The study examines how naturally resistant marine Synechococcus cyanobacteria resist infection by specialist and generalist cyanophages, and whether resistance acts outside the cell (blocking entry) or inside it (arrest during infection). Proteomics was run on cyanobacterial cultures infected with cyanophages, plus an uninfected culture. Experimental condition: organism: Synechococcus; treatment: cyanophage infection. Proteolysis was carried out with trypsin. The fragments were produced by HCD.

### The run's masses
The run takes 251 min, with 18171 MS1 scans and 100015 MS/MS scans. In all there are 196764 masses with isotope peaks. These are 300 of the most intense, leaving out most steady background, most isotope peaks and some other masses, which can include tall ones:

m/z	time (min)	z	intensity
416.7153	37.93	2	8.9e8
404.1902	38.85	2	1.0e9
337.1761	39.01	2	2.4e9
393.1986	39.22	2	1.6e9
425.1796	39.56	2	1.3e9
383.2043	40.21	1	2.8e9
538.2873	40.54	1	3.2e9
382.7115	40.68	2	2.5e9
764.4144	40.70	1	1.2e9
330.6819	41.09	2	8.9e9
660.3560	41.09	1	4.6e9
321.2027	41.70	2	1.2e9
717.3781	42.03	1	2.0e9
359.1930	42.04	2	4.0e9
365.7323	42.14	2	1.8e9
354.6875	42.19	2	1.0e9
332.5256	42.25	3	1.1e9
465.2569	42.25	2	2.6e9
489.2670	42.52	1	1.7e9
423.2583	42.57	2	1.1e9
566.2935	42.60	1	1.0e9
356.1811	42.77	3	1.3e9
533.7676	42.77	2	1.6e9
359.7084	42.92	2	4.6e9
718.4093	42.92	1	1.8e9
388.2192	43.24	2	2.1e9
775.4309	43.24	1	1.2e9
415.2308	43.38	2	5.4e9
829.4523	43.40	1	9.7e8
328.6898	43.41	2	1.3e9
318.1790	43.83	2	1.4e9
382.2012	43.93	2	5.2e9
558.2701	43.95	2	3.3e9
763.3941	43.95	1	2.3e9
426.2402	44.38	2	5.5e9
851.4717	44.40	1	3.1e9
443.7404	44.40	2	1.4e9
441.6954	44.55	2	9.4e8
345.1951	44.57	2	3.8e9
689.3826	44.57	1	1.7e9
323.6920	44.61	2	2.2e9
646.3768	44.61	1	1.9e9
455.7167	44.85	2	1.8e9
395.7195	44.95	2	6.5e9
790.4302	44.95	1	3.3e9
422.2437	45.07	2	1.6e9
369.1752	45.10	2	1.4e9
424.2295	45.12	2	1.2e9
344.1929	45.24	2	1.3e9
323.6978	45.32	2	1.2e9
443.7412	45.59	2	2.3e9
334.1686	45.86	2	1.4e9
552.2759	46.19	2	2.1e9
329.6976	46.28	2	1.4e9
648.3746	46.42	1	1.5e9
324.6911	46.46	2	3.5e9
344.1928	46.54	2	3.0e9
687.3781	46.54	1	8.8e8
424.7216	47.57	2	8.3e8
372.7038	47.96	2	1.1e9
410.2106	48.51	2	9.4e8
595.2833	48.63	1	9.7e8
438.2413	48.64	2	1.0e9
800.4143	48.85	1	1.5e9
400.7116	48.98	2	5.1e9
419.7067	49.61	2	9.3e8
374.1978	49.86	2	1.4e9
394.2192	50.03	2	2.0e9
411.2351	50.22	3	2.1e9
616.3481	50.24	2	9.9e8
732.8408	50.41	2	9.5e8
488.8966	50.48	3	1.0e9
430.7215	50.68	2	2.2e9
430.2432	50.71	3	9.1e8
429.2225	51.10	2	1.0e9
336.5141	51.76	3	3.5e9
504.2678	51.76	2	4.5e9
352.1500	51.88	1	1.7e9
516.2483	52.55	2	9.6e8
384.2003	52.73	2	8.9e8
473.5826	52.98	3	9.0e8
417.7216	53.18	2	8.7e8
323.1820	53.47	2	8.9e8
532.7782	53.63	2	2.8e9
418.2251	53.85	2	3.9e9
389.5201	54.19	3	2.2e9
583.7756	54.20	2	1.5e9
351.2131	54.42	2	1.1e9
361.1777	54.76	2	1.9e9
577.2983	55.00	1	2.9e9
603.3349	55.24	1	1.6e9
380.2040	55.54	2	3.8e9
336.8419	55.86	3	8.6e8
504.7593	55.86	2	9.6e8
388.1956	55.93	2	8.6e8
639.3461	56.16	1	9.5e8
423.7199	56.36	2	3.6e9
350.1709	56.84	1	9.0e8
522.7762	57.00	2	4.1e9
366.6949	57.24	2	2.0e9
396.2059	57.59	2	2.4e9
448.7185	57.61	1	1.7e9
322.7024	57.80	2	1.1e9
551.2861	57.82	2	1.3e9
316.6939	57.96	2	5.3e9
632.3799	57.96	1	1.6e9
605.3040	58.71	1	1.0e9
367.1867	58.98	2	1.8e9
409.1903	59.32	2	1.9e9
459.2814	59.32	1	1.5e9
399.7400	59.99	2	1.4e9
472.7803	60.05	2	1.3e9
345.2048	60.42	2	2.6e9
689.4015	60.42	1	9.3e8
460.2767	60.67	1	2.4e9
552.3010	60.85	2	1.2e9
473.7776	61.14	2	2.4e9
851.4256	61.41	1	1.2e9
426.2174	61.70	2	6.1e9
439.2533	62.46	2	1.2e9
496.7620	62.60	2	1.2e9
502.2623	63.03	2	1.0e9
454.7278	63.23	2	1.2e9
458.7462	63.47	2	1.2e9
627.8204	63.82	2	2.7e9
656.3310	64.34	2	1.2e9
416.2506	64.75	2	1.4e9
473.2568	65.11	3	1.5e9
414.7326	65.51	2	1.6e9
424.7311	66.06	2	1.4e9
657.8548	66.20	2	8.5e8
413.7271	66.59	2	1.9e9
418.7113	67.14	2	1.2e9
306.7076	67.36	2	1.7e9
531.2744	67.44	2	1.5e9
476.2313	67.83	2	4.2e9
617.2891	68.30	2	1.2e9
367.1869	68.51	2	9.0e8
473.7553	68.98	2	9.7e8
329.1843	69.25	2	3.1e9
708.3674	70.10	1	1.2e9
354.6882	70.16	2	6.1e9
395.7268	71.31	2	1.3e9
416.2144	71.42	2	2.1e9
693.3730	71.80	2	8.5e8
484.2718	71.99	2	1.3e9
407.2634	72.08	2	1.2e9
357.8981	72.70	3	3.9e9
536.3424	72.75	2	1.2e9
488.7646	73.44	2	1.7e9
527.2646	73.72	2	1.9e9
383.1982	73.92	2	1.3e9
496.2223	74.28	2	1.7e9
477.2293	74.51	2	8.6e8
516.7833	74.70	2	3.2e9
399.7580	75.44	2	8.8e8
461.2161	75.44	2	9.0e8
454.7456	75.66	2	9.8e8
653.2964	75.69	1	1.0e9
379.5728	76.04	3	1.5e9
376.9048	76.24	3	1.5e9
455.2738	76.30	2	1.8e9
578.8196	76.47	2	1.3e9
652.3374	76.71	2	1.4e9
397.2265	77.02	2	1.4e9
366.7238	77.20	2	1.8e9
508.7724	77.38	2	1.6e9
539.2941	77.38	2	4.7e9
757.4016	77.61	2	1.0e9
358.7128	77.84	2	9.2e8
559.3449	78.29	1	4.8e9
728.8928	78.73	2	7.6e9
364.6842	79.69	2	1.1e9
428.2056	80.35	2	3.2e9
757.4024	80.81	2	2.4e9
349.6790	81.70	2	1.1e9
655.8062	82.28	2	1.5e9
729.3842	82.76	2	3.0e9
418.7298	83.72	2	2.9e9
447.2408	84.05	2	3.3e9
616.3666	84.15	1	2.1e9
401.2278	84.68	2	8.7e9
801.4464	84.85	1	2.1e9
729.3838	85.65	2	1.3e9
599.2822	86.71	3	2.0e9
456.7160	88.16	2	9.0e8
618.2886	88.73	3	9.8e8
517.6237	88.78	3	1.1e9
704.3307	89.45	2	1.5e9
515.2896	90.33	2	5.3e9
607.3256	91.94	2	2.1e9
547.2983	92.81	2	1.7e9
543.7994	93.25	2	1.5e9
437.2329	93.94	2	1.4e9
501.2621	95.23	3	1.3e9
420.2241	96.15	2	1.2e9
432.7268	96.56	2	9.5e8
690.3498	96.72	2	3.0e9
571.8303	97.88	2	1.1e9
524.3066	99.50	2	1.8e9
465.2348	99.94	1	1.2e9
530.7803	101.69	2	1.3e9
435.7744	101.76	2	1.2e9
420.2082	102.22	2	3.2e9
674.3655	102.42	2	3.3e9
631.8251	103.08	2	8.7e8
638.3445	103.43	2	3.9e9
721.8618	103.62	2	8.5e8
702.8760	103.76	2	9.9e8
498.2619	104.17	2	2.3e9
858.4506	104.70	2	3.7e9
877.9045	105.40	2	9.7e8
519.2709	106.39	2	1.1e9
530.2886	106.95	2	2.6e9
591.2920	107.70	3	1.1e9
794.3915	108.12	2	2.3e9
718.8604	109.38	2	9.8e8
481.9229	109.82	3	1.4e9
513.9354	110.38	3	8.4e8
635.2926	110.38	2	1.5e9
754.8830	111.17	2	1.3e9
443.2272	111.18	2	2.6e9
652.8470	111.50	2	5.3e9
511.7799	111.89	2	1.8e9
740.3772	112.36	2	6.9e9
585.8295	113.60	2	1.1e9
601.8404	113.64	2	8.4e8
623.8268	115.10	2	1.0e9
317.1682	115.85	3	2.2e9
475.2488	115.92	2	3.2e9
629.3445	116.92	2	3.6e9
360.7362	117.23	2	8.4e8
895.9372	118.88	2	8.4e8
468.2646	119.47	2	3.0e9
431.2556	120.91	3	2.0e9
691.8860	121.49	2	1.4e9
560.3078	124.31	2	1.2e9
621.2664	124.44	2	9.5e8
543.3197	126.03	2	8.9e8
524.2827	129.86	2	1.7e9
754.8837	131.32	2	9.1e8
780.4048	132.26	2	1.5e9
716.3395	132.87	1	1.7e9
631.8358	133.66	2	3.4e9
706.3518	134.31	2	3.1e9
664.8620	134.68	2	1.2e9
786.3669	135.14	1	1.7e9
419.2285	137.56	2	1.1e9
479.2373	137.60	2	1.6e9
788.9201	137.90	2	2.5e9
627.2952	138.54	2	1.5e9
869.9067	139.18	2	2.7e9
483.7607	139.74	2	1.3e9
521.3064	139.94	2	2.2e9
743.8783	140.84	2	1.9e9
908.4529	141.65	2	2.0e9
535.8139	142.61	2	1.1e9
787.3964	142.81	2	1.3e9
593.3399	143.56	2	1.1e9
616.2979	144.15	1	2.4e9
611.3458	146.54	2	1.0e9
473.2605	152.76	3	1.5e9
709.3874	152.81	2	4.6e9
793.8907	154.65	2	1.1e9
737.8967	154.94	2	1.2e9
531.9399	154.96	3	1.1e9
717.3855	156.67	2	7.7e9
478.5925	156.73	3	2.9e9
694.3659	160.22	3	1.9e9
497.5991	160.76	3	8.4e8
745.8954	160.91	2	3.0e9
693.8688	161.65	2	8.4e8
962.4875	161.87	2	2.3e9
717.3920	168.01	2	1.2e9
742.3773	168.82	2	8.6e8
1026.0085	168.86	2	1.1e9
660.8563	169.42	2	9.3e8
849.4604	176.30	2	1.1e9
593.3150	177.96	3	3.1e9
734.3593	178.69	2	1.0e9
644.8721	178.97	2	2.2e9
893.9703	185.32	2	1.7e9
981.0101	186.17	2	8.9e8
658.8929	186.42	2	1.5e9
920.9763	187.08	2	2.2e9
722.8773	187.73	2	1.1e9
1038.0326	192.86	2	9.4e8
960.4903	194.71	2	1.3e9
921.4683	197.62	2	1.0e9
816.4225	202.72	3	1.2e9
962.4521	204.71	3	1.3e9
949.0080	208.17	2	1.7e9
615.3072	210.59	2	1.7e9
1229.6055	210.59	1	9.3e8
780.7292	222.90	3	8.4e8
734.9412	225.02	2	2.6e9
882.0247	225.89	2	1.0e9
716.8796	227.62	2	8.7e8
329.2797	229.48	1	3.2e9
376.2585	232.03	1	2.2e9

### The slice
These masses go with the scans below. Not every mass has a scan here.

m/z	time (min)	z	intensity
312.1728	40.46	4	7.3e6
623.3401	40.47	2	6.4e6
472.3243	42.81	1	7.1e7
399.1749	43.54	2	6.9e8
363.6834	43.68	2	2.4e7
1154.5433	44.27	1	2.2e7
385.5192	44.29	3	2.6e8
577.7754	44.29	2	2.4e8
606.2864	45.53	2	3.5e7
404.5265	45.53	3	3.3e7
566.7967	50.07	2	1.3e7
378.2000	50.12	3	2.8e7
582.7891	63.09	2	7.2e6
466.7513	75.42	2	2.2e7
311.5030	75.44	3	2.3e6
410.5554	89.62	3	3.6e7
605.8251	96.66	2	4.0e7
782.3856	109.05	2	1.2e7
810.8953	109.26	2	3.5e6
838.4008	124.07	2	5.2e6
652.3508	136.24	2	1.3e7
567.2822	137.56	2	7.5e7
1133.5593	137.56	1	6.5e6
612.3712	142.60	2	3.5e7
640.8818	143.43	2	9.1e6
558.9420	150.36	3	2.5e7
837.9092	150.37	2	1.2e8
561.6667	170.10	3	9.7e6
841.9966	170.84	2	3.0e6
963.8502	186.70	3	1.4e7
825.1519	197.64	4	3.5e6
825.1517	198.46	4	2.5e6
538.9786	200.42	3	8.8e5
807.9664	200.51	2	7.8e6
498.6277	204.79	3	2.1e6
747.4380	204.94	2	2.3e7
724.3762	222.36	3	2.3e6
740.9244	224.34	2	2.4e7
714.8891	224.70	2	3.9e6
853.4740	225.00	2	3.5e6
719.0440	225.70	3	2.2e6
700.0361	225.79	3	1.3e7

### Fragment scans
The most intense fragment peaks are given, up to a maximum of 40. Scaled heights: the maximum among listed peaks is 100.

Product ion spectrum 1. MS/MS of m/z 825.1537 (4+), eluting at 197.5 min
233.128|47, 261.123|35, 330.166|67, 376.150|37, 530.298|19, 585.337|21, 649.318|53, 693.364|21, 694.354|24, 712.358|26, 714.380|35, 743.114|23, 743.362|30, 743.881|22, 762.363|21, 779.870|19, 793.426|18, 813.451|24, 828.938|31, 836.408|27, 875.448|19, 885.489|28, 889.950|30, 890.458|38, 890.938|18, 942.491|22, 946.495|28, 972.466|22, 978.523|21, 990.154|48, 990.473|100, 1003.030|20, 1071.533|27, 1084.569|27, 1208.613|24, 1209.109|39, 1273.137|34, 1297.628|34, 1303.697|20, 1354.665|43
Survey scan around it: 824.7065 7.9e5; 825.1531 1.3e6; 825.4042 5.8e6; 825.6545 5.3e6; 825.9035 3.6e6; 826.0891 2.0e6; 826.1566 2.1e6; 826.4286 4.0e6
Peak assignments: int(PY-CO) 233.128; int(PY) 261.123; b3 330.166; int(DPY) 376.150; y5 585.337; y11²⁺ 649.318; y6 714.380; y7 813.451; y15²⁺ 889.950; y15²⁺ isotope 890.458; y8 942.491; y16²⁺ 946.495; y24³⁺ 990.154; y17²⁺ 1003.030; y9 1071.533; y18²⁺ 1084.569; y20²⁺ 1208.613; y20²⁺ isotope 1209.109; y21²⁺ 1273.137; y11 1297.628; y22²⁺ 1354.665
Putative peptide: TLDPYYETM(+15.99)YILRPDIPEEEVESHLTK
Reliability: confident, 99%

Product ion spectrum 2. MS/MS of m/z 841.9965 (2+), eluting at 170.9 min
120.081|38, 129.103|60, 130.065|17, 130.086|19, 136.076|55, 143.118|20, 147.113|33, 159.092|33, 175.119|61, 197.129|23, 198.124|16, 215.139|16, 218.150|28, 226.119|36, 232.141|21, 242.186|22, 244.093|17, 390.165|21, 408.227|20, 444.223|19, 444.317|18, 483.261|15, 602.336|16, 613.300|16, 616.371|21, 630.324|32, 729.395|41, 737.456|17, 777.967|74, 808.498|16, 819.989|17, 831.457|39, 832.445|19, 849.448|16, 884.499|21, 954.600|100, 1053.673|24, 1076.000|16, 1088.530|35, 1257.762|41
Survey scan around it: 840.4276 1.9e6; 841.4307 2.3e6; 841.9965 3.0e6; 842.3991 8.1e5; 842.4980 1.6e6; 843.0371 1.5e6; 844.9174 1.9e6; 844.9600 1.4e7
Peak assignments: immonium F 120.081; y1-H2O 129.103; y1-NH3 130.086; y1 147.113; int(VP) 197.129; a2 198.124; y2 218.150; b2 226.119; int(LK) 242.186; b4-H2O 408.227; y4 444.317; b5 483.261; y6 616.371; b6 630.324; b7 729.395; y15²⁺ 777.967; y9 954.600; y10 1053.673; y12 1257.762
Putative peptide: (+57.02)-APSLGFVPLKGDILAK
Reliability: leaning, 80%
Other candidates: something unlisted (doubtful, 20%)

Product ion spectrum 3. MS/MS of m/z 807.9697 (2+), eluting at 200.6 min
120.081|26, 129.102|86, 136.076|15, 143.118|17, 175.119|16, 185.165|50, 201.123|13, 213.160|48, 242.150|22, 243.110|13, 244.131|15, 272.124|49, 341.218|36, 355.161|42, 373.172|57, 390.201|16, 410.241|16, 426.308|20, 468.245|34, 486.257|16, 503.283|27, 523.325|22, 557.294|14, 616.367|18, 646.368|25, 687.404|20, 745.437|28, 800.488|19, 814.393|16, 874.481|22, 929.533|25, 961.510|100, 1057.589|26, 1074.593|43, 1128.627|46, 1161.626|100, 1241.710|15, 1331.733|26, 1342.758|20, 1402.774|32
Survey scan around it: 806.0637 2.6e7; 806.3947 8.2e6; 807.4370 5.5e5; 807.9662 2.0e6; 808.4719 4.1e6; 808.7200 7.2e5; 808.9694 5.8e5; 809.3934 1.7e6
Peak assignments: immonium F 120.081; a2 185.165; int(LS) 201.123; b2 213.160; int(LAG) 242.150; b4 341.218; b6-H2O 523.325; y5 646.368; y6 745.437; y7 874.481; y8 961.510; y9 1074.593; y10 1161.626; y12 1331.733; y13 1402.774
Putative peptide: VLAGLSISEVRPINF
Reliability: fairly confident, 90%

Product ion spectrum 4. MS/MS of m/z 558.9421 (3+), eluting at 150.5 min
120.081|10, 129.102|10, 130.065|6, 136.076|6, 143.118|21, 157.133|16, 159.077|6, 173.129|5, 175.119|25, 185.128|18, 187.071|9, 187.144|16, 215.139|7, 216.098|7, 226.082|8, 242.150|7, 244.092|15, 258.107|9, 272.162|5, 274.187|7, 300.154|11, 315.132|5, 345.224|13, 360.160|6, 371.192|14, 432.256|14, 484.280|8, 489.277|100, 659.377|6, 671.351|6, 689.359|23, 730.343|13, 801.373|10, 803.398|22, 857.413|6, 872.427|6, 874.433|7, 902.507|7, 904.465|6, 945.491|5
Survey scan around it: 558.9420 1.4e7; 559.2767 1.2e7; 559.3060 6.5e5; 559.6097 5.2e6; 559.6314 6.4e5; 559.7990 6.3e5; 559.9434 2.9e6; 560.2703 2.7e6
Peak assignments: a2 157.133; int(SA) 159.077; y1 175.119; b2 185.128; int(GE) 187.071; int(AGS) 216.098; int(NE-H2O) 226.082; b3 242.150; int(NE) 244.092; int(AGE) 258.107; y2 274.187; int(GEL) 300.154; int(ANE) 315.132; y3 345.224; int(LMD) 360.160; b4 371.192; y4 432.256; b5 484.280; y5 489.277; y7-H2O 671.351; y7 689.359; b7 730.343; b8 801.373; y8 803.398; y9-NH3 857.413; y9 874.433
Putative peptide: LAGELMDAANEAGSAVR
Reliability: confident, 99%

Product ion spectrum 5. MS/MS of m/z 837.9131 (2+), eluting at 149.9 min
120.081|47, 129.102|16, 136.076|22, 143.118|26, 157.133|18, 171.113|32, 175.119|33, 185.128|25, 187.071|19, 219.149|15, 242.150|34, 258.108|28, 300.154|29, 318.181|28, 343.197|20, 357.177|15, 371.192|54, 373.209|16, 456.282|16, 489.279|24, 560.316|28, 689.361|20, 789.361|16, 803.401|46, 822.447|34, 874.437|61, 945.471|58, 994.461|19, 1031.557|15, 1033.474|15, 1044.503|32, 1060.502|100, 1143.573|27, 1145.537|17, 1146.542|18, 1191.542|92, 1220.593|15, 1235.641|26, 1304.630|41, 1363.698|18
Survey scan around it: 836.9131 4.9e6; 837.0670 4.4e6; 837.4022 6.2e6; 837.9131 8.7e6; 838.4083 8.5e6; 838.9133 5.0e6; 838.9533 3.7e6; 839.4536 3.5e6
Same neutral mass as scan 4, at another charge. Shared peaks include that scan's b2, b3, b4, y1, y5, y7, y8 and y9.
Peak assignments: int(AV-CO) 143.118; a2 157.133; int(AV) 171.113; y1 175.119; b2 185.128; int(GE) 187.071; b3 242.150; int(AGE) 258.108; int(GEL) 300.154; a4 343.197; b4 371.192; y5 489.279; y6 560.316; y7 689.361; y8 803.401; y9 874.437; y10 945.471; y11 1060.502; y12 1191.542; y13 1304.630
Putative peptide: LAGELMDAANEAGSAVR
Reliability: confident, 99%

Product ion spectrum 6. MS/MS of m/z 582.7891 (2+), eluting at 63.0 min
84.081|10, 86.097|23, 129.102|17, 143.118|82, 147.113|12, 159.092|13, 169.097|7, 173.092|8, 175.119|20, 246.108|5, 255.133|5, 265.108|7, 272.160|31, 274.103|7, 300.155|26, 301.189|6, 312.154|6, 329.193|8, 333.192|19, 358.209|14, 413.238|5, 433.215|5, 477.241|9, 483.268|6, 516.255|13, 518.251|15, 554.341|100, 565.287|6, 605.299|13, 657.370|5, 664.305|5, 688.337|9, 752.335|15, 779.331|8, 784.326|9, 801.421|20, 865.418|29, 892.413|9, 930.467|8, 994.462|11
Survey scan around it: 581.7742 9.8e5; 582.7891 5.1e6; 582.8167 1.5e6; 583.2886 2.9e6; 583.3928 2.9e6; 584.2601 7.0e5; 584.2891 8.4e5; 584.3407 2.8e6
Peak assignments: immonium L/I 86.097; a1 143.118; y1 175.119; a2 272.160; b2 300.155; b3 413.238; y7²⁺ 433.215; y4 477.241; y5 605.299; b5 688.337; y6 752.335; y7-CH4SO 801.421; y7 865.418; y8-CH4SO 930.467; y8 994.462
Putative peptide: (+57.02)-LELM(+15.99)QSSQR
Reliability: fairly confident, 85%
Other candidates: something unlisted (doubtful, 15%)

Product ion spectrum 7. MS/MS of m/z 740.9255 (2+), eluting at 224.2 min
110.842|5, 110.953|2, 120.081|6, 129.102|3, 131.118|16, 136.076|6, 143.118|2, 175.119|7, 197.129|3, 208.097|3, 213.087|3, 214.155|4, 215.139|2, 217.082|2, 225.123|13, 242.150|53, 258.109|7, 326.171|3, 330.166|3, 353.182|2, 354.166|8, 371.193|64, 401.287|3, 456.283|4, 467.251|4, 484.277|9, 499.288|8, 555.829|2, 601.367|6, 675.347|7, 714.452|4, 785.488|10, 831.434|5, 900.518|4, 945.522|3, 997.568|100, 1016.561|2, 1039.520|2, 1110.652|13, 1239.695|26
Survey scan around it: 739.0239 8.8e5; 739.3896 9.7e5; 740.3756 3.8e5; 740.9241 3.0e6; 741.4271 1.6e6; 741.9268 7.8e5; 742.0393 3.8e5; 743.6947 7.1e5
Peak assignments: y1 175.119; int(PD) 213.087; a2 214.155; b2-NH3 225.123; b2 242.150; int(QE) 258.109; int(LPD) 326.171; b3-H2O 353.182; b3-NH3 354.166; b3 371.193; y3 401.287; a4 456.283; b4-NH3 467.251; b4 484.277; y9²⁺ 499.288; y10²⁺ 555.829; y5 601.367; y6 714.452; y7 785.488; y8 900.518; y9 997.568; y10 1110.652; y11 1239.695
Putative peptide: LQELPDALAELLR
Reliability: confident, 99%

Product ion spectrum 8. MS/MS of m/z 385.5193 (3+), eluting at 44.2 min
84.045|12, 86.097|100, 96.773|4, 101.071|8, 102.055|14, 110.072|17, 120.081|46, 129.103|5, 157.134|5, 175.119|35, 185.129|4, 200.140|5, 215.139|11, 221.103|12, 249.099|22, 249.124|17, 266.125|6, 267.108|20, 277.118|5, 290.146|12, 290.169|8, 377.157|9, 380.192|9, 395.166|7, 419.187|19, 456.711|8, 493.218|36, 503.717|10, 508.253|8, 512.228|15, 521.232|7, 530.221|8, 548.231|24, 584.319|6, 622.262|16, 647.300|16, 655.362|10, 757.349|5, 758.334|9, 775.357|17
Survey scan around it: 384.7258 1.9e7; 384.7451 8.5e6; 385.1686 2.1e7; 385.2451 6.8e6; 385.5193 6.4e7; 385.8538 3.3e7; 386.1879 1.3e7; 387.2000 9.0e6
Peak assignments: immonium E-H2O 84.045; immonium L/I 86.097; immonium Q 101.071; immonium E 102.055; immonium H 110.072; y1 175.119; a2 215.139; int(EH-H2O) 249.099; int(HQ) 266.125; int(EH) 267.108; y2 290.146; int(EHQ-H2O) 377.157; b3 380.192; int(EHQ) 395.166; y3 419.187; y7²⁺ 456.711; b4 508.253; y8-H2O²⁺ 512.228; y8²⁺ 521.232; y4-H2O 530.221; y4 548.231; y5 647.300; y6-H2O 757.349; y6-NH3 758.334; y6 775.357
Putative peptide: IEHQVEEDR
Reliability: confident, 99%

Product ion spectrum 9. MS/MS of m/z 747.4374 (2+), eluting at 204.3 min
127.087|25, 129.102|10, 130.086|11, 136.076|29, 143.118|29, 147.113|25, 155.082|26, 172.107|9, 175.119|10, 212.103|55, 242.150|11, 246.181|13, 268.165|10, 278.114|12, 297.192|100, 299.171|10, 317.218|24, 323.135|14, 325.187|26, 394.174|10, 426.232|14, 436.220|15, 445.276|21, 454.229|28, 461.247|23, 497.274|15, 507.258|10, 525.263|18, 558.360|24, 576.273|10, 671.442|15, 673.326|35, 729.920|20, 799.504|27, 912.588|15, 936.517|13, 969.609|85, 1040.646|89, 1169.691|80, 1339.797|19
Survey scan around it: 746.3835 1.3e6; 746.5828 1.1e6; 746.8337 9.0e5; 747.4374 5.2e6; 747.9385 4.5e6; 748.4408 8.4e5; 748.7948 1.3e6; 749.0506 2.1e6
Peak assignments: a2 127.087; y1-H2O 129.102; y1-NH3 130.086; y1 147.113; b2 155.082; b3 212.103; int(LQ) 242.150; y2 246.181; int(PGL) 268.165; a4 297.192; int(GLQ) 299.171; y3 317.218; b4 325.187; a5 426.232; b5-H2O 436.220; y4 445.276; b5 454.229; a6 497.274; b6-H2O 507.258; b6 525.263; y5 558.360; y6 671.442; y7 799.504; y8 912.588; b10 936.517; y9 969.609; y10 1040.646; y11 1169.691; y13 1339.797
Putative peptide: GPGLEAGLQILQAVK
Reliability: confident, 99%

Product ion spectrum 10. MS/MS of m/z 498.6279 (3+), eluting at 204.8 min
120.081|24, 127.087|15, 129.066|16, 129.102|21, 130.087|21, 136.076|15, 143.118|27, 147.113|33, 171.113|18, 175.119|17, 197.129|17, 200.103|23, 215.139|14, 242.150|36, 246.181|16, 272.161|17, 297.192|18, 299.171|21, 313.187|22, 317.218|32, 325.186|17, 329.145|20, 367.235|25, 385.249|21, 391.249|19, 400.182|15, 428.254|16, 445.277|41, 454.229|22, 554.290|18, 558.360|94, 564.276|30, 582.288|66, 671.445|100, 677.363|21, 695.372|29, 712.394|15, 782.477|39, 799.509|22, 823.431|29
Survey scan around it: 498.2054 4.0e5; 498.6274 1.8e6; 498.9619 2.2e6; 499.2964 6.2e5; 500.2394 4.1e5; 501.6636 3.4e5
The same neutral mass as scan 9, at another charge and at about the same time. The peaks in common include scan 9's b5, y1, y2, y3, y4, y5, y6 and y7.
Peak assignments: a2 127.087; int(AG) 129.066; y1-H2O 129.102; y1-NH3 130.087; int(GL-CO) 143.118; y1 147.113; int(GL) 171.113; int(QA) 200.103; int(LQ) 242.150; y2 246.181; a4 297.192; int(GLQ) 299.171; int(LQA) 313.187; y3 317.218; b4 325.186; y4-NH3 428.254; y4 445.277; b5 454.229; a7 554.290; y5 558.360; b7-H2O 564.276; b7 582.288; y6 671.445; b8-H2O 677.363; b8 695.372; y7-NH3 782.477; y7 799.509; b9 823.431
Putative peptide: GPGLEAGLQILQAVK
Reliability: confident, 98%

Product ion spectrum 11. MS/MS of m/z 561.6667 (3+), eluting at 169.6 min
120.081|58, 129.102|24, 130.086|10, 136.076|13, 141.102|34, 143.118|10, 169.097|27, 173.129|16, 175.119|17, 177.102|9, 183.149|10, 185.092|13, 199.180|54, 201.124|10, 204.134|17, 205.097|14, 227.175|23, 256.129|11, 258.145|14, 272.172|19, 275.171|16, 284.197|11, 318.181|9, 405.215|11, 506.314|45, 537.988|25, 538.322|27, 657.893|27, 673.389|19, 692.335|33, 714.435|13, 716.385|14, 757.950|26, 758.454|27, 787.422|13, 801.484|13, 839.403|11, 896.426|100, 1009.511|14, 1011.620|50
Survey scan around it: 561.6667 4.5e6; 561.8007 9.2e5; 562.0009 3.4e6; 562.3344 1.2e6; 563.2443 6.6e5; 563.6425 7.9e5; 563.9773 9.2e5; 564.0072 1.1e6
Peak assignments: -
Putative peptide: no reliable match

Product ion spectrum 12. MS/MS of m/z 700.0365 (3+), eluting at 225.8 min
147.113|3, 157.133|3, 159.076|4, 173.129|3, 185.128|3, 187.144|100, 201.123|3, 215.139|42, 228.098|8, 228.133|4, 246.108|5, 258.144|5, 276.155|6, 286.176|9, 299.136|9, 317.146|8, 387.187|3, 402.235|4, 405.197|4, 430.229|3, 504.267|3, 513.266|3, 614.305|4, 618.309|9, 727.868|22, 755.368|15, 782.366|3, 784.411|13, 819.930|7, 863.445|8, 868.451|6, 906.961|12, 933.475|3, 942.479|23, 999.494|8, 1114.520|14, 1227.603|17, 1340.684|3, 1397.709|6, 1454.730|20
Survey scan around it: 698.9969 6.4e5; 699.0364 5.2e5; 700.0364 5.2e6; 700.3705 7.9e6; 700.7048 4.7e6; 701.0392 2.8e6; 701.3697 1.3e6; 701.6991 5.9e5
Peak assignments: y1 147.113; int(LA-CO) 157.133; int(AS) 159.076; int(LA) 185.128; a2 187.144; b2 215.139; int(ASS-H2O) 228.098; int(IGG) 228.133; int(ASS) 246.108; y2-H2O 258.144; y2 276.155; b3 286.176; int(ASSA) 317.146; y3-H2O 387.187; y3 405.197; y4 504.267; b6-H2O 513.266; y10²⁺ 614.305; y5 618.309; y13²⁺ 727.868; y6 755.368; y14²⁺ 784.411; y15²⁺ 819.930; y16²⁺ 863.445; y7 868.451; y17²⁺ 906.961; y18-H2O²⁺ 933.475; y18²⁺ 942.479; y8 999.494; y9 1114.520; y10 1227.603; y11 1340.684; y12 1397.709; y13 1454.730
Putative peptide: TLASSAIGGILDMIHNVEEK
Reliability: confident, 99%

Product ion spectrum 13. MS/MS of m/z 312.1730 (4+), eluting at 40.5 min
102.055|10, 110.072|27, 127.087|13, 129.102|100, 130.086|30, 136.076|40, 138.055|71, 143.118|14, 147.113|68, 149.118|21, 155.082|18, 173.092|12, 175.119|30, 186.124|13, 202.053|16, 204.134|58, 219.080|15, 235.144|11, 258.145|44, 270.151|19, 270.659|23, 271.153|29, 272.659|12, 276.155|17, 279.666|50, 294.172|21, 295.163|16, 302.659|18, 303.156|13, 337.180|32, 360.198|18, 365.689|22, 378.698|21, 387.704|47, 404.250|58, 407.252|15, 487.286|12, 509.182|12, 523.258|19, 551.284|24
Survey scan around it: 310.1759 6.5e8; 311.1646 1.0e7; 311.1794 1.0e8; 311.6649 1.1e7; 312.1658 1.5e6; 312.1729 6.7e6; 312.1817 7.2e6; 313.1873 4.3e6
Peak assignments: immonium E 102.055; immonium H 110.072; b2-NH3²⁺ 127.087; y1-H2O 129.102; y1-NH3 130.086; y1 147.113; y2-H2O 258.145; b4²⁺ 272.659; y2 276.155; b5²⁺ 337.180; b6-H2O²⁺ 378.698; b6²⁺ 387.704; b3 407.252
Putative peptide: IRHHETPVEK
Reliability: confident, 99%

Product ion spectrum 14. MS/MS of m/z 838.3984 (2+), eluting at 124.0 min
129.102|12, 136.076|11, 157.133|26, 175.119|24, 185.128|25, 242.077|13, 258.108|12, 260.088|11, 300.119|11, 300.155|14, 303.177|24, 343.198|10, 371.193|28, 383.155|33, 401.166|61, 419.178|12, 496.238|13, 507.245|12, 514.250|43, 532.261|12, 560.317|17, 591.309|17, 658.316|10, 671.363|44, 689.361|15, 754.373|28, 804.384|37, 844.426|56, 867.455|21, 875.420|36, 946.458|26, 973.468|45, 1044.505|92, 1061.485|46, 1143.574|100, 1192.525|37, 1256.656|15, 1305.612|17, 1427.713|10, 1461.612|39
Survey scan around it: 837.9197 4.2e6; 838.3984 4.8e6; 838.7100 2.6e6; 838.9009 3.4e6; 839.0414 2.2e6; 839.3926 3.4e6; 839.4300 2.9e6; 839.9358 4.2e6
Compared with scan 5, this peptide measures about 0.97 Da heavier. Recurring here: scan 5's b2, b4, y1, y6 and y7. Moved by the same mass: that scan's y8 to 804.384, y9 to 875.420, y10 to 946.458, y11 to 1061.485, y12 to 1192.525.
Peak assignments: a2 157.133; y1 175.119; b2 185.128; int(AGE) 258.108; int(GEL) 300.155; a4 343.198; b4 371.193; y6 560.317; y7 689.361; y8 804.384; y9 875.420; y10 946.458; y11 1061.485; y12 1192.525; y13 1305.612
Putative peptide: LAGELMDAAN(+0.98)EAGSAVR
Reliability: confident, 99%

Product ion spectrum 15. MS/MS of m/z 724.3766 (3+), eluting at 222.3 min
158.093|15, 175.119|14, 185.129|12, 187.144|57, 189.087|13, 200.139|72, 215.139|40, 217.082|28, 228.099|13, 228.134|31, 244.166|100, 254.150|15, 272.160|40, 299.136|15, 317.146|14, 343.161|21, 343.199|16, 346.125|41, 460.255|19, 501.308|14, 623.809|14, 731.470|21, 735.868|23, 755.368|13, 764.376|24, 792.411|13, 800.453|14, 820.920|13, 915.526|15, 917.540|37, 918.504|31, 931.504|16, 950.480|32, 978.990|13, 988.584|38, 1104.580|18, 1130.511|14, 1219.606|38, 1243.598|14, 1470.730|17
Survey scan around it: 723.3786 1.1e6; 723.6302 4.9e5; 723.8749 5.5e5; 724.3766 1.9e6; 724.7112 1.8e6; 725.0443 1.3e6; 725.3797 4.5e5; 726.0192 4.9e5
Peak assignments: -
Putative peptide: unassigned

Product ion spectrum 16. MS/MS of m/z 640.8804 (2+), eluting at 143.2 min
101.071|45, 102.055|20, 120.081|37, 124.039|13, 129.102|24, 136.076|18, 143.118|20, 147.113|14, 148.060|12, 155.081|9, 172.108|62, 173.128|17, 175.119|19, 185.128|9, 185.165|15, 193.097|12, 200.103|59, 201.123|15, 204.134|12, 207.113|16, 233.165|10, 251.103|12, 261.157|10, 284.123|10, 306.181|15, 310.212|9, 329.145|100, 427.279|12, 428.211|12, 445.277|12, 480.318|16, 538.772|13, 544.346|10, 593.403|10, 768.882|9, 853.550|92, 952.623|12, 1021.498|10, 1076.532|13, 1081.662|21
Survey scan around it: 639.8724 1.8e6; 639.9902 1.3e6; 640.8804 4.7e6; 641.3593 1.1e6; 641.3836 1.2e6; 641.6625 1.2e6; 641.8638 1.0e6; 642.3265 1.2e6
Peak assignments: a1 101.071; immonium E 102.055; y1-H2O 129.102; y1 147.113; a2 172.108; int(AI) 185.128; b2 200.103; y2 261.157; int(VPI) 310.212; b3 329.145; y8²⁺ 427.279; b4 428.211; y4 445.277; int(PIVVA) 480.318; y5 544.346; int(PIVVAI) 593.403; y8 853.550; y9 952.623; y10 1081.662
Putative peptide: (+57.02)-AAEVPIVVAINK
Reliability: leaning, 70%
Other candidates: something unlisted (doubtful, 30%)

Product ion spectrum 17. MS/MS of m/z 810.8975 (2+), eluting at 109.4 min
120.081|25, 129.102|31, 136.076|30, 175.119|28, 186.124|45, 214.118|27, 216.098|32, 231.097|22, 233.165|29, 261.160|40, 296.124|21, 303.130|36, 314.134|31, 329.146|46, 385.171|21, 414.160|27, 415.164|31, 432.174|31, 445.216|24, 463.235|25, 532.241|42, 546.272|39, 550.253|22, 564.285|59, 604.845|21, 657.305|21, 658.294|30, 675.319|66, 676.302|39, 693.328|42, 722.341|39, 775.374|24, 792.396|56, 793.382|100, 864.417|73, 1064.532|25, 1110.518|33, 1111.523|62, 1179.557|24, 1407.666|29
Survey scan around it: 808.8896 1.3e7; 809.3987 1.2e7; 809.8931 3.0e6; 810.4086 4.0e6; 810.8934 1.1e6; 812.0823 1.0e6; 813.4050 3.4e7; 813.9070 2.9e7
Peak assignments: y1 175.119; a2 186.124; b2 214.118; int(TSN) 303.130; b3 329.146; y7 722.341; y8-H2O 775.374; y8 793.382; y9 864.417; y11 1064.532; y12 1179.557; y14 1407.666
Putative peptide: (+57.02)-GVDLDTVAASSTSNAR
Reliability: leaning, 70%
Other candidates: something unlisted (doubtful, 30%)

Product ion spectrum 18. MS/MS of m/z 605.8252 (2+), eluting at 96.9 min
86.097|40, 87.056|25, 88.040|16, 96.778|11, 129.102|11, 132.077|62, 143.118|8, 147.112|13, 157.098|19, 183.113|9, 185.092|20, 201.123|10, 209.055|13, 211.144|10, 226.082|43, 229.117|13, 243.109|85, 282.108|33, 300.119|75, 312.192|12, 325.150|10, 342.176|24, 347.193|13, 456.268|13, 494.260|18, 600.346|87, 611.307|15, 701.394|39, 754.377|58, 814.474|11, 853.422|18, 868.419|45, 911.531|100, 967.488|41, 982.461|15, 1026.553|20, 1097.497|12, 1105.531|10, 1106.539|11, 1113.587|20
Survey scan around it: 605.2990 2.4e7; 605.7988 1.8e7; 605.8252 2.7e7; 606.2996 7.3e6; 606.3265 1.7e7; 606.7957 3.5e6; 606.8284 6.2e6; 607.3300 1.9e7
Peak assignments: immonium L/I 86.097; immonium D 88.040; a2 157.098; b2 185.092; int(PL) 211.144; b3-H2O 282.108; b3 300.119; int(PLT) 312.192; y9²⁺ 456.268; y6 600.346; b6 611.307; y7 701.394; y8 814.474; y9 911.531; y10 1026.553; y11 1113.587
Putative peptide: PSDPLTPAVSAR
Reliability: confident, 99%
Further peaks fit a co-eluting peptide: NQVNPYFAEK [z=2] - y1 147.112; b2 243.109; b3 342.176; y3 347.193; y4 494.260; y6 754.377; y7 868.419; y8 967.488

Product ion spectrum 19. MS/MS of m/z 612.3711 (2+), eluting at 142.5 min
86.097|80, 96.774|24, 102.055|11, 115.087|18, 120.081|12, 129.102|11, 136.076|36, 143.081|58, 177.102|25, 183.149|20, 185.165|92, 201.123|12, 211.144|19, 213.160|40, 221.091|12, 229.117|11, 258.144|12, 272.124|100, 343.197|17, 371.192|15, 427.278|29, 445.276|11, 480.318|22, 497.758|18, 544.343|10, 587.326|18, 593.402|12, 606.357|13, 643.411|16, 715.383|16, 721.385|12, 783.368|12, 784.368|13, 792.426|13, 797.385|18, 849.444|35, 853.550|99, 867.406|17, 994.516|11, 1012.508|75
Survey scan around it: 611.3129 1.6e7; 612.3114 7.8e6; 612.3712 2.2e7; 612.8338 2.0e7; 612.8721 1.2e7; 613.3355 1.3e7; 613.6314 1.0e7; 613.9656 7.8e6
Peak assignments: immonium L/I 86.097; immonium E 102.055; a2 115.087; y1-H2O 129.102; b2 143.081; b3 272.124; a4 343.197; b4 371.192; y8²⁺ 427.278; y4 445.276; int(PIVVA) 480.318; y5 544.343; int(PIVVAI) 593.402; y6 643.411; y8 853.550
Putative peptide: AAEVPIVVAINK
Reliability: confident, 99%
Further peaks fit a co-eluting peptide: VIYGADGAAFLK [z=2] - b2 213.160; y6 606.357; y7 721.385; y8 792.426; y9 849.444; y10 1012.508

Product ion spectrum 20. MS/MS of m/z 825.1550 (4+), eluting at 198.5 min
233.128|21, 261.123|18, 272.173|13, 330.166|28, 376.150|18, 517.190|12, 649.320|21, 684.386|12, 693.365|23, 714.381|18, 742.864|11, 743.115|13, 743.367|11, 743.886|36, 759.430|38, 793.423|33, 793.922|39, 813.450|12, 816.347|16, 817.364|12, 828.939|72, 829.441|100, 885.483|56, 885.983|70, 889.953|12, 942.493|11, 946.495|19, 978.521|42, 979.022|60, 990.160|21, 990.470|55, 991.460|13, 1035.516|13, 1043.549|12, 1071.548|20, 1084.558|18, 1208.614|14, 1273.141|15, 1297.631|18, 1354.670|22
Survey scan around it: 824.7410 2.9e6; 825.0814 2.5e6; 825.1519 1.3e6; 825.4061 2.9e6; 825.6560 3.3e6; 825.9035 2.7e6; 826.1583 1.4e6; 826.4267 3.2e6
The same precursor as scan 1. Recurring here: scan 1's y11, y11²⁺, y15²⁺, y16²⁺, y20²⁺, y21²⁺, y22²⁺ and y24³⁺.
Peak assignments: b3 330.166; int(DPY) 376.150; y11²⁺ 649.320; y6 714.381; y24⁴⁺ 742.864; y24⁴⁺ isotope 743.115; y24⁴⁺ 2nd isotope 743.367; y7 813.450; y15²⁺ 889.953; y8 942.493; y16²⁺ 946.495; y24³⁺ 990.160; y20²⁺ 1208.614; y21²⁺ 1273.141; y11 1297.631; y22²⁺ 1354.670
Putative peptide: TLDPYYETM(+15.99)YILRPDIPEEEVESHLTK
Reliability: fairly confident, 90%

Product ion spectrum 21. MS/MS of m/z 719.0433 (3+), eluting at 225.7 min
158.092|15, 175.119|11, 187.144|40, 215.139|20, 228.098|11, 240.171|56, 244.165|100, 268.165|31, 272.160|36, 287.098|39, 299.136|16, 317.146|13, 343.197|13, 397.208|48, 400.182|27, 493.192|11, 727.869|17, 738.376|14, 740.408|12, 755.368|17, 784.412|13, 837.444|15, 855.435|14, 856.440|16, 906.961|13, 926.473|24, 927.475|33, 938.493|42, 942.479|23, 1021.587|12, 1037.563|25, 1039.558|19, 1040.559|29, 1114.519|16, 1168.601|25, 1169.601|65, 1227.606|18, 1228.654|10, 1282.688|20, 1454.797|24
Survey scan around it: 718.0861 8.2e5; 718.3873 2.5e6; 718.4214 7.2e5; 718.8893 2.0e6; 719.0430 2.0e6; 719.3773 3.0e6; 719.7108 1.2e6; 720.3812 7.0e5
Peak assignments: a2 244.165; b2 272.160; int(ASSA) 317.146; b3 343.197; y13²⁺ 727.869; y6 755.368; y14²⁺ 784.412; y17²⁺ 906.961; y18²⁺ 942.479; y9 1114.519; y10 1227.606
Putative peptide: (+57.02)-TLASSAIGGILDMIHNVEEK
Reliability: doubtful, 30%
Other candidates: something unlisted (leaning, 70%)

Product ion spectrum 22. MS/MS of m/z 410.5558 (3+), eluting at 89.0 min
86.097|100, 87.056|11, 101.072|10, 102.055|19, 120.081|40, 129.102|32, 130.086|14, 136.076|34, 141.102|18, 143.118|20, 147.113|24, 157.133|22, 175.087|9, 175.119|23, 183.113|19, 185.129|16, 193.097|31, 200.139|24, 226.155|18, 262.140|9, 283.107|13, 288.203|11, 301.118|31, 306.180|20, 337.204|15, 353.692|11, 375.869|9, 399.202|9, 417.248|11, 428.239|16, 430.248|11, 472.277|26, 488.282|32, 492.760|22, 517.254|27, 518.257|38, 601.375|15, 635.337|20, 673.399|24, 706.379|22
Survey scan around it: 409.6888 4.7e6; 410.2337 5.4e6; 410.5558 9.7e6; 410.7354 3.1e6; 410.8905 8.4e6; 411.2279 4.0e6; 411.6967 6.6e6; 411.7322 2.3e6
Peak assignments: immonium L/I 86.097; immonium N 87.056; immonium Q 101.072; immonium E 102.055; y1-H2O 129.102; y1-NH3 130.086; y1 147.113; y5²⁺ 337.204; y7-H2O²⁺ 428.239; y5 673.399
Putative peptide: IENEAERQLK
Reliability: tentative, 55%
Other candidates: something unlisted (tentative, 45%)

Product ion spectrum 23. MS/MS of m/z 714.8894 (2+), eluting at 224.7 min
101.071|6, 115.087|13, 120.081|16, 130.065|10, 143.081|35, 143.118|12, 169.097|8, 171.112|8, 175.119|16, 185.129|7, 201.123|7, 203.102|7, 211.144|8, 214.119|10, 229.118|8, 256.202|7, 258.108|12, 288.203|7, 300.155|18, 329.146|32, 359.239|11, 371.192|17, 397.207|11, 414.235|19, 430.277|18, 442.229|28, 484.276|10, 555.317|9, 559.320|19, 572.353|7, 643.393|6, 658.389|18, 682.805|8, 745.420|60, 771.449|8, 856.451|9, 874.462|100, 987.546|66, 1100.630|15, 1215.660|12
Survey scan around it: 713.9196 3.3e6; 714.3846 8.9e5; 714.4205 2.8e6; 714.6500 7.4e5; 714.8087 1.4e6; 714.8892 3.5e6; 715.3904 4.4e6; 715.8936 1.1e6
Peak assignments: a2 115.087; b2 143.081; y1 175.119; int(AL) 185.129; int(DL-CO) 201.123; b3 214.119; int(DL) 229.118; int(AAD) 258.108; y2 288.203; int(ADL) 300.155; b4 329.146; y3 359.239; int(AADL) 371.192; a5 414.235; y4 430.277; b5 442.229; b6 555.317; y5 559.320; y6 658.389; y7 745.420; y8-H2O 856.451; y8 874.462; y9 987.546; y10 1100.630; y11 1215.660
Putative peptide: AAADLLESVEAALR
Reliability: confident, 99%

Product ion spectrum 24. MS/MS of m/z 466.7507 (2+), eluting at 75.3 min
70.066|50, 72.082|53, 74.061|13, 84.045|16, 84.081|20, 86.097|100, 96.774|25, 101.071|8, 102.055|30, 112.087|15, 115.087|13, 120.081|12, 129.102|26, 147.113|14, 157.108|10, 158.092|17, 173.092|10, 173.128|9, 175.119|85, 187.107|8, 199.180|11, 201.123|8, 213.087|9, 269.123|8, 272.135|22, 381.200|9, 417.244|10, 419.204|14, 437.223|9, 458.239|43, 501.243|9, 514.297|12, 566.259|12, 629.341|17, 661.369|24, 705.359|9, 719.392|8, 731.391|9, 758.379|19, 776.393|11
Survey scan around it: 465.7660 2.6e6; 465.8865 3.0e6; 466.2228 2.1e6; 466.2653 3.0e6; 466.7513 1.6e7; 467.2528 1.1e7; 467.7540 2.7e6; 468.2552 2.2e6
Peak assignments: immonium P 70.066; immonium E-H2O 84.045; immonium L/I 86.097; immonium E 102.055; immonium R-NH3 112.087; immonium F 120.081; y1-H2O 157.108; y1-NH3 158.092; y1 175.119; b2 272.135; y3 417.244; b3 419.204; precursor-NH3²⁺ 458.239; y4 514.297; b5 629.341; y5 661.369; b6 758.379; y6 776.393
Putative peptide: RDFPLER
Reliability: confident, 99%

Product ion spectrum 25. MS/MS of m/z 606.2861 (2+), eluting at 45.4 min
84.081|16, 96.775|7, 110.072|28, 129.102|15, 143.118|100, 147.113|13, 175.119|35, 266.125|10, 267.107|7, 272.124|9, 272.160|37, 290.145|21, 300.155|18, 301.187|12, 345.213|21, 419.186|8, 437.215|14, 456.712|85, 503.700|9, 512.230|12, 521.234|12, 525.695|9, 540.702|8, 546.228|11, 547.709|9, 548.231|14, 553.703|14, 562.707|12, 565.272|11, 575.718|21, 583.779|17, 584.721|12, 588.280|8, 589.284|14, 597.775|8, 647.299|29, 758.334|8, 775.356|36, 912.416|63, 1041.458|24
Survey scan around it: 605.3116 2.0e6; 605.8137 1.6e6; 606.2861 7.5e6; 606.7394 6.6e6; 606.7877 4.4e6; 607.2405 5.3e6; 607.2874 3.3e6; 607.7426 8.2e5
Against scan 8, this peptide measures about 57.02 Da heavier. Shared peaks include scan 8's y1, y2, y3, y4, y5, y6, y7²⁺ and y8²⁺. Moved by the same mass: scan 8's b3 to 437.215, b4 to 565.272.
Peak assignments: immonium H 110.072; a1 143.118; y1 175.119; int(HQ) 266.125; int(EH) 267.107; a2 272.160; y2 290.145; b2 300.155; y3 419.186; b3 437.215; y7²⁺ 456.712; y8-H2O²⁺ 512.230; y8²⁺ 521.234; y4 548.231; b4 565.272; precursor-NH3²⁺ 597.775; y5 647.299; y6-NH3 758.334; y6 775.356; y7 912.416; y8 1041.458
Putative peptide: (+57.02)-IEHQVEEDR
Reliability: fairly confident, 90%

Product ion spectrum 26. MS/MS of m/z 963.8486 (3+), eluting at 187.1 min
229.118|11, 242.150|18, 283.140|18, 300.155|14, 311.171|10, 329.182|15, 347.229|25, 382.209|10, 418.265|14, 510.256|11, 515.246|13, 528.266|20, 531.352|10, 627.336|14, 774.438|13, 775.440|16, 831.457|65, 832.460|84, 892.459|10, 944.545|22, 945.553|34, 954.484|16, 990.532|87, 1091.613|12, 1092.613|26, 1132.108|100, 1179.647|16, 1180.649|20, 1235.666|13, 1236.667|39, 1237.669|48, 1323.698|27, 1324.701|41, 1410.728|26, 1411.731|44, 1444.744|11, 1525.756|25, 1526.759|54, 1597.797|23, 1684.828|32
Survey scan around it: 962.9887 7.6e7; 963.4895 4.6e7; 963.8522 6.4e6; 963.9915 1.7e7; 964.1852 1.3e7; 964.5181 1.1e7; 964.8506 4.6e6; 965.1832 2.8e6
Peak assignments: b2 229.118; int(LAD) 300.155; b5-H2O 510.256; b5 528.266; b6 627.336; y18²⁺ 990.532; y21²⁺ 1132.108
Putative peptide: EVLADVPSVPPADQDVIRPLSNPLYGK
Reliability: tentative, 60%
Other candidates: something unlisted (tentative, 40%)
Further peaks fit a co-eluting peptide: AAVSADSSGSFIGGGELASLK [z=2] - b3 242.150; b4 329.182; y3 347.229; y4 418.265; b6 515.246; y5 531.352; y8 774.438; y9 831.457; y10 944.545; y11 1091.613; y13 1235.666

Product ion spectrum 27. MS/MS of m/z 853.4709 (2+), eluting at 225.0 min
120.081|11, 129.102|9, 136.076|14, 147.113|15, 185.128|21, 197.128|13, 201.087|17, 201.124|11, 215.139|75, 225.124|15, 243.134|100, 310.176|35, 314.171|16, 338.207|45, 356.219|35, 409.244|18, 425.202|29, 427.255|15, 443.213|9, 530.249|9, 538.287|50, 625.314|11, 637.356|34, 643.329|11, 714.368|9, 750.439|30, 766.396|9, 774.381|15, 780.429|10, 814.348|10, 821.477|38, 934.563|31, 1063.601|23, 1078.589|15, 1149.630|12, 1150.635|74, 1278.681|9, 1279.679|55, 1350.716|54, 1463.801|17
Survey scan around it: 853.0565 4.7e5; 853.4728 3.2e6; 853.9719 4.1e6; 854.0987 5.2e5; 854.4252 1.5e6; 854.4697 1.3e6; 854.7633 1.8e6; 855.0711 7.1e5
Peak assignments: y1-H2O 129.102; immonium Y 136.076; y1 147.113; int(LA) 185.128; int(AE) 201.087; a2 215.139; b2-H2O 225.124; b2 243.134; y2 310.176; int(LAE) 314.171; b3-H2O 338.207; b3 356.219; b4-H2O 409.244; y3 425.202; b4 427.255; y4 538.287; b6-H2O 625.314; y5 637.356; b6 643.329; y6 750.439; y14-NH3²⁺ 780.429; y7 821.477; y8 934.563; y9 1063.601; y10 1150.635; y11 1279.679; y12 1350.716; y13 1463.801
Putative peptide: ELLAESELALVLDYK
Reliability: confident, 99%

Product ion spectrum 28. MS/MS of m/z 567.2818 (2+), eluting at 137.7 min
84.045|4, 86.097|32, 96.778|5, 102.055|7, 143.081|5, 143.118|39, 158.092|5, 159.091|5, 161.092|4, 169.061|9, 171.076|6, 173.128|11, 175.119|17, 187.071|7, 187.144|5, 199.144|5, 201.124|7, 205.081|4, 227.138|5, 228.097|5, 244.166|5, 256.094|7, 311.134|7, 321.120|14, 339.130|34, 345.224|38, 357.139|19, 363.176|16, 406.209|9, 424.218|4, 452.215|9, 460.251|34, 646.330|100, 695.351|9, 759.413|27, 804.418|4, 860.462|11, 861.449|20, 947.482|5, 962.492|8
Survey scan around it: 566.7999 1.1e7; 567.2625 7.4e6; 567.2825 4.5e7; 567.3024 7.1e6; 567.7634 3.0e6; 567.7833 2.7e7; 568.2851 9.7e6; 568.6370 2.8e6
Peak assignments: immonium E-H2O 84.045; immonium L/I 86.097; a1 102.055; y1-NH3 158.092; immonium W 159.091; b2-H2O 169.061; y1 175.119; b2 187.071; b3-H2O 256.094; y3 345.224; b4-H2O 357.139; y4 460.251; y5 646.330; y6 759.413; y7 860.462
Putative peptide: EGSTLWDGIR
Reliability: confident, 99%

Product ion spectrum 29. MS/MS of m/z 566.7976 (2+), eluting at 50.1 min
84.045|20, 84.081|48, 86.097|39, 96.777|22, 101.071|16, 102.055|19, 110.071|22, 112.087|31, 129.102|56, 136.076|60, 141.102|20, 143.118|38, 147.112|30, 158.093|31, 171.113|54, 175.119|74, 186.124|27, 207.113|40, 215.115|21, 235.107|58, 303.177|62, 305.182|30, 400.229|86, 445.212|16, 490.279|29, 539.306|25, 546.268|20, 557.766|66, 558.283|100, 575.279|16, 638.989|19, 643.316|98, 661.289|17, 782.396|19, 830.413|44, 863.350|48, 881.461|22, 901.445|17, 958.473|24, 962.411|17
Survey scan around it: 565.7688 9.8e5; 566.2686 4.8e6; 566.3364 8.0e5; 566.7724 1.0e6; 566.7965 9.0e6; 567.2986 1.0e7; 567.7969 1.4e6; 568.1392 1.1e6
Peak assignments: immonium E-H2O 84.045; immonium E 102.055; immonium R-NH3 112.087; immonium Y 136.076; int(AV-CO) 143.118; y1-NH3 158.093; int(AV) 171.113; y1 175.119; a2 207.113; y2-NH3 215.115; b2 235.107; y3 303.177; b4 490.279; y5 546.268; precursor-NH3²⁺ 558.283; y6 643.316; y7-NH3 782.396; b7 830.413; y8-NH3 881.461; b8 901.445; b9 958.473
Putative peptide: YAVRPNEAGR
Reliability: confident, 99%

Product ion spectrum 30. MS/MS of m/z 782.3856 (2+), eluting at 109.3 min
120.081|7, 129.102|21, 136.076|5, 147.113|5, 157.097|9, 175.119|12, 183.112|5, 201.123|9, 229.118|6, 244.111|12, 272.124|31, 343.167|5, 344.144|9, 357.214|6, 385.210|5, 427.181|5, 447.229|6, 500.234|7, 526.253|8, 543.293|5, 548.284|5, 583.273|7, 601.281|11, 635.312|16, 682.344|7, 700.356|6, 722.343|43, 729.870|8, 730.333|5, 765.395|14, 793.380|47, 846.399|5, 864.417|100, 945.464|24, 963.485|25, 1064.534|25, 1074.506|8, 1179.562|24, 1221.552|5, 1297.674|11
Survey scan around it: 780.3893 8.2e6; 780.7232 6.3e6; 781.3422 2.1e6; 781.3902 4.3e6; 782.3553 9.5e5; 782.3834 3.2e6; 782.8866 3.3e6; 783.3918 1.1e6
Peak assignments: a2 129.102; b2 157.097; y1 175.119; int(TV-H2O) 183.112; int(TV) 201.123; int(DL) 229.118; b3 272.124; int(DLD) 344.144; a4 357.214; b4 385.210; y4 447.229; b5 500.234; y5 548.284; b6-H2O 583.273; b6 601.281; y6 635.312; b7-H2O 682.344; b7 700.356; y7 722.343; y8 793.380; y9-H2O 846.399; y9 864.417; y10 963.485; y11 1064.534; y12 1179.562
Putative peptide: GVDLDTVAASSTSNAR
Reliability: confident, 99%

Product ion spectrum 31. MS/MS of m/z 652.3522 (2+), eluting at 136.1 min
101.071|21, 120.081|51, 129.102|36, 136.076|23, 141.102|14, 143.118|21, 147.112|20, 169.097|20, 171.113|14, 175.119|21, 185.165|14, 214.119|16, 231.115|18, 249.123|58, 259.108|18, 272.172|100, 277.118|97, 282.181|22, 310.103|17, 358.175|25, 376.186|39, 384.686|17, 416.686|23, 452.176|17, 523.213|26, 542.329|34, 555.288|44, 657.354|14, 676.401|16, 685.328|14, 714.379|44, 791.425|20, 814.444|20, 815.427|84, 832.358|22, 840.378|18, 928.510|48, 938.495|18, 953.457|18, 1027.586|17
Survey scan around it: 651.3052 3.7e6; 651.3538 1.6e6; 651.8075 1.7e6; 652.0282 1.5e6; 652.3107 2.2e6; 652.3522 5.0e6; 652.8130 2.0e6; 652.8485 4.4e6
Peak assignments: immonium Q 101.071; immonium F 120.081; y1-H2O 129.102; y1 147.112; a2 249.123; b2-H2O 259.108; b2 277.118; b3-H2O 358.175; b3 376.186; y5 542.329; y6 657.354; y7 714.379; y8 815.427; y9 928.510; y10 1027.586
Putative peptide: EFVITGN(+0.98)GPQIK
Reliability: confident, 99%

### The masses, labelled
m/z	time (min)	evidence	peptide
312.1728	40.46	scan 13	IRHHETPVEK
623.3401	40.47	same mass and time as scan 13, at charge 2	IRHHETPVEK
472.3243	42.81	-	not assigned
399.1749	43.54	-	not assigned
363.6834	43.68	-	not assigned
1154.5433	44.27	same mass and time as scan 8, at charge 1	IEHQVEEDR
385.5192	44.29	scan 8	IEHQVEEDR
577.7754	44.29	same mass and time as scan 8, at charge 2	IEHQVEEDR
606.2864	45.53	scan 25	(+57.02)-IEHQVEEDR
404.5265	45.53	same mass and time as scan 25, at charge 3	(+57.02)-IEHQVEEDR
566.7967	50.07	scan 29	YAVRPNEAGR
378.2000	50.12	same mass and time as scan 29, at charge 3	YAVRPNEAGR
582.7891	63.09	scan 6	(+57.02)-LELM(+15.99)QSSQR
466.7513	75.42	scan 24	RDFPLER
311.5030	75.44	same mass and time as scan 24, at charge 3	RDFPLER
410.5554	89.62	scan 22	IENEAERQLK (uncertain)
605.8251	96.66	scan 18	PSDPLTPAVSAR
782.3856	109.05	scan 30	GVDLDTVAASSTSNAR
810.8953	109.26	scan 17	(+57.02)-GVDLDTVAASSTSNAR (uncertain)
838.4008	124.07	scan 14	LAGELMDAAN(+0.98)EAGSAVR
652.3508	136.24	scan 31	EFVITGN(+0.98)GPQIK
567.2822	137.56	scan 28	EGSTLWDGIR
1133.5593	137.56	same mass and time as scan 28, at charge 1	EGSTLWDGIR
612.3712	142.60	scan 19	AAEVPIVVAINK
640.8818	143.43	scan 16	(+57.02)-AAEVPIVVAINK (uncertain)
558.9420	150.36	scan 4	LAGELMDAANEAGSAVR
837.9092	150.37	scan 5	LAGELMDAANEAGSAVR
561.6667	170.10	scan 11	not assigned
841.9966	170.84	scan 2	(+57.02)-APSLGFVPLKGDILAK (uncertain)
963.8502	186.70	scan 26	EVLADVPSVPPADQDVIRPLSNPLYGK (uncertain)
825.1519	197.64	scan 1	TLDPYYETM(+15.99)YILRPDIPEEEVESHLTK
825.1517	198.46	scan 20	TLDPYYETM(+15.99)YILRPDIPEEEVESHLTK
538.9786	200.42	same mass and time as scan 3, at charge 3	VLAGLSISEVRPINF
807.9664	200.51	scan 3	VLAGLSISEVRPINF
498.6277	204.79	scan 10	GPGLEAGLQILQAVK
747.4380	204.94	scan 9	GPGLEAGLQILQAVK
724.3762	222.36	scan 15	not assigned
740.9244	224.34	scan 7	LQELPDALAELLR
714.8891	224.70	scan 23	AAADLLESVEAALR
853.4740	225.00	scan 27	ELLAESELALVLDYK
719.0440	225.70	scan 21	(+57.02)-TLASSAIGGILDMIHNVEEK (only a guess)
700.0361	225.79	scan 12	TLASSAIGGILDMIHNVEEK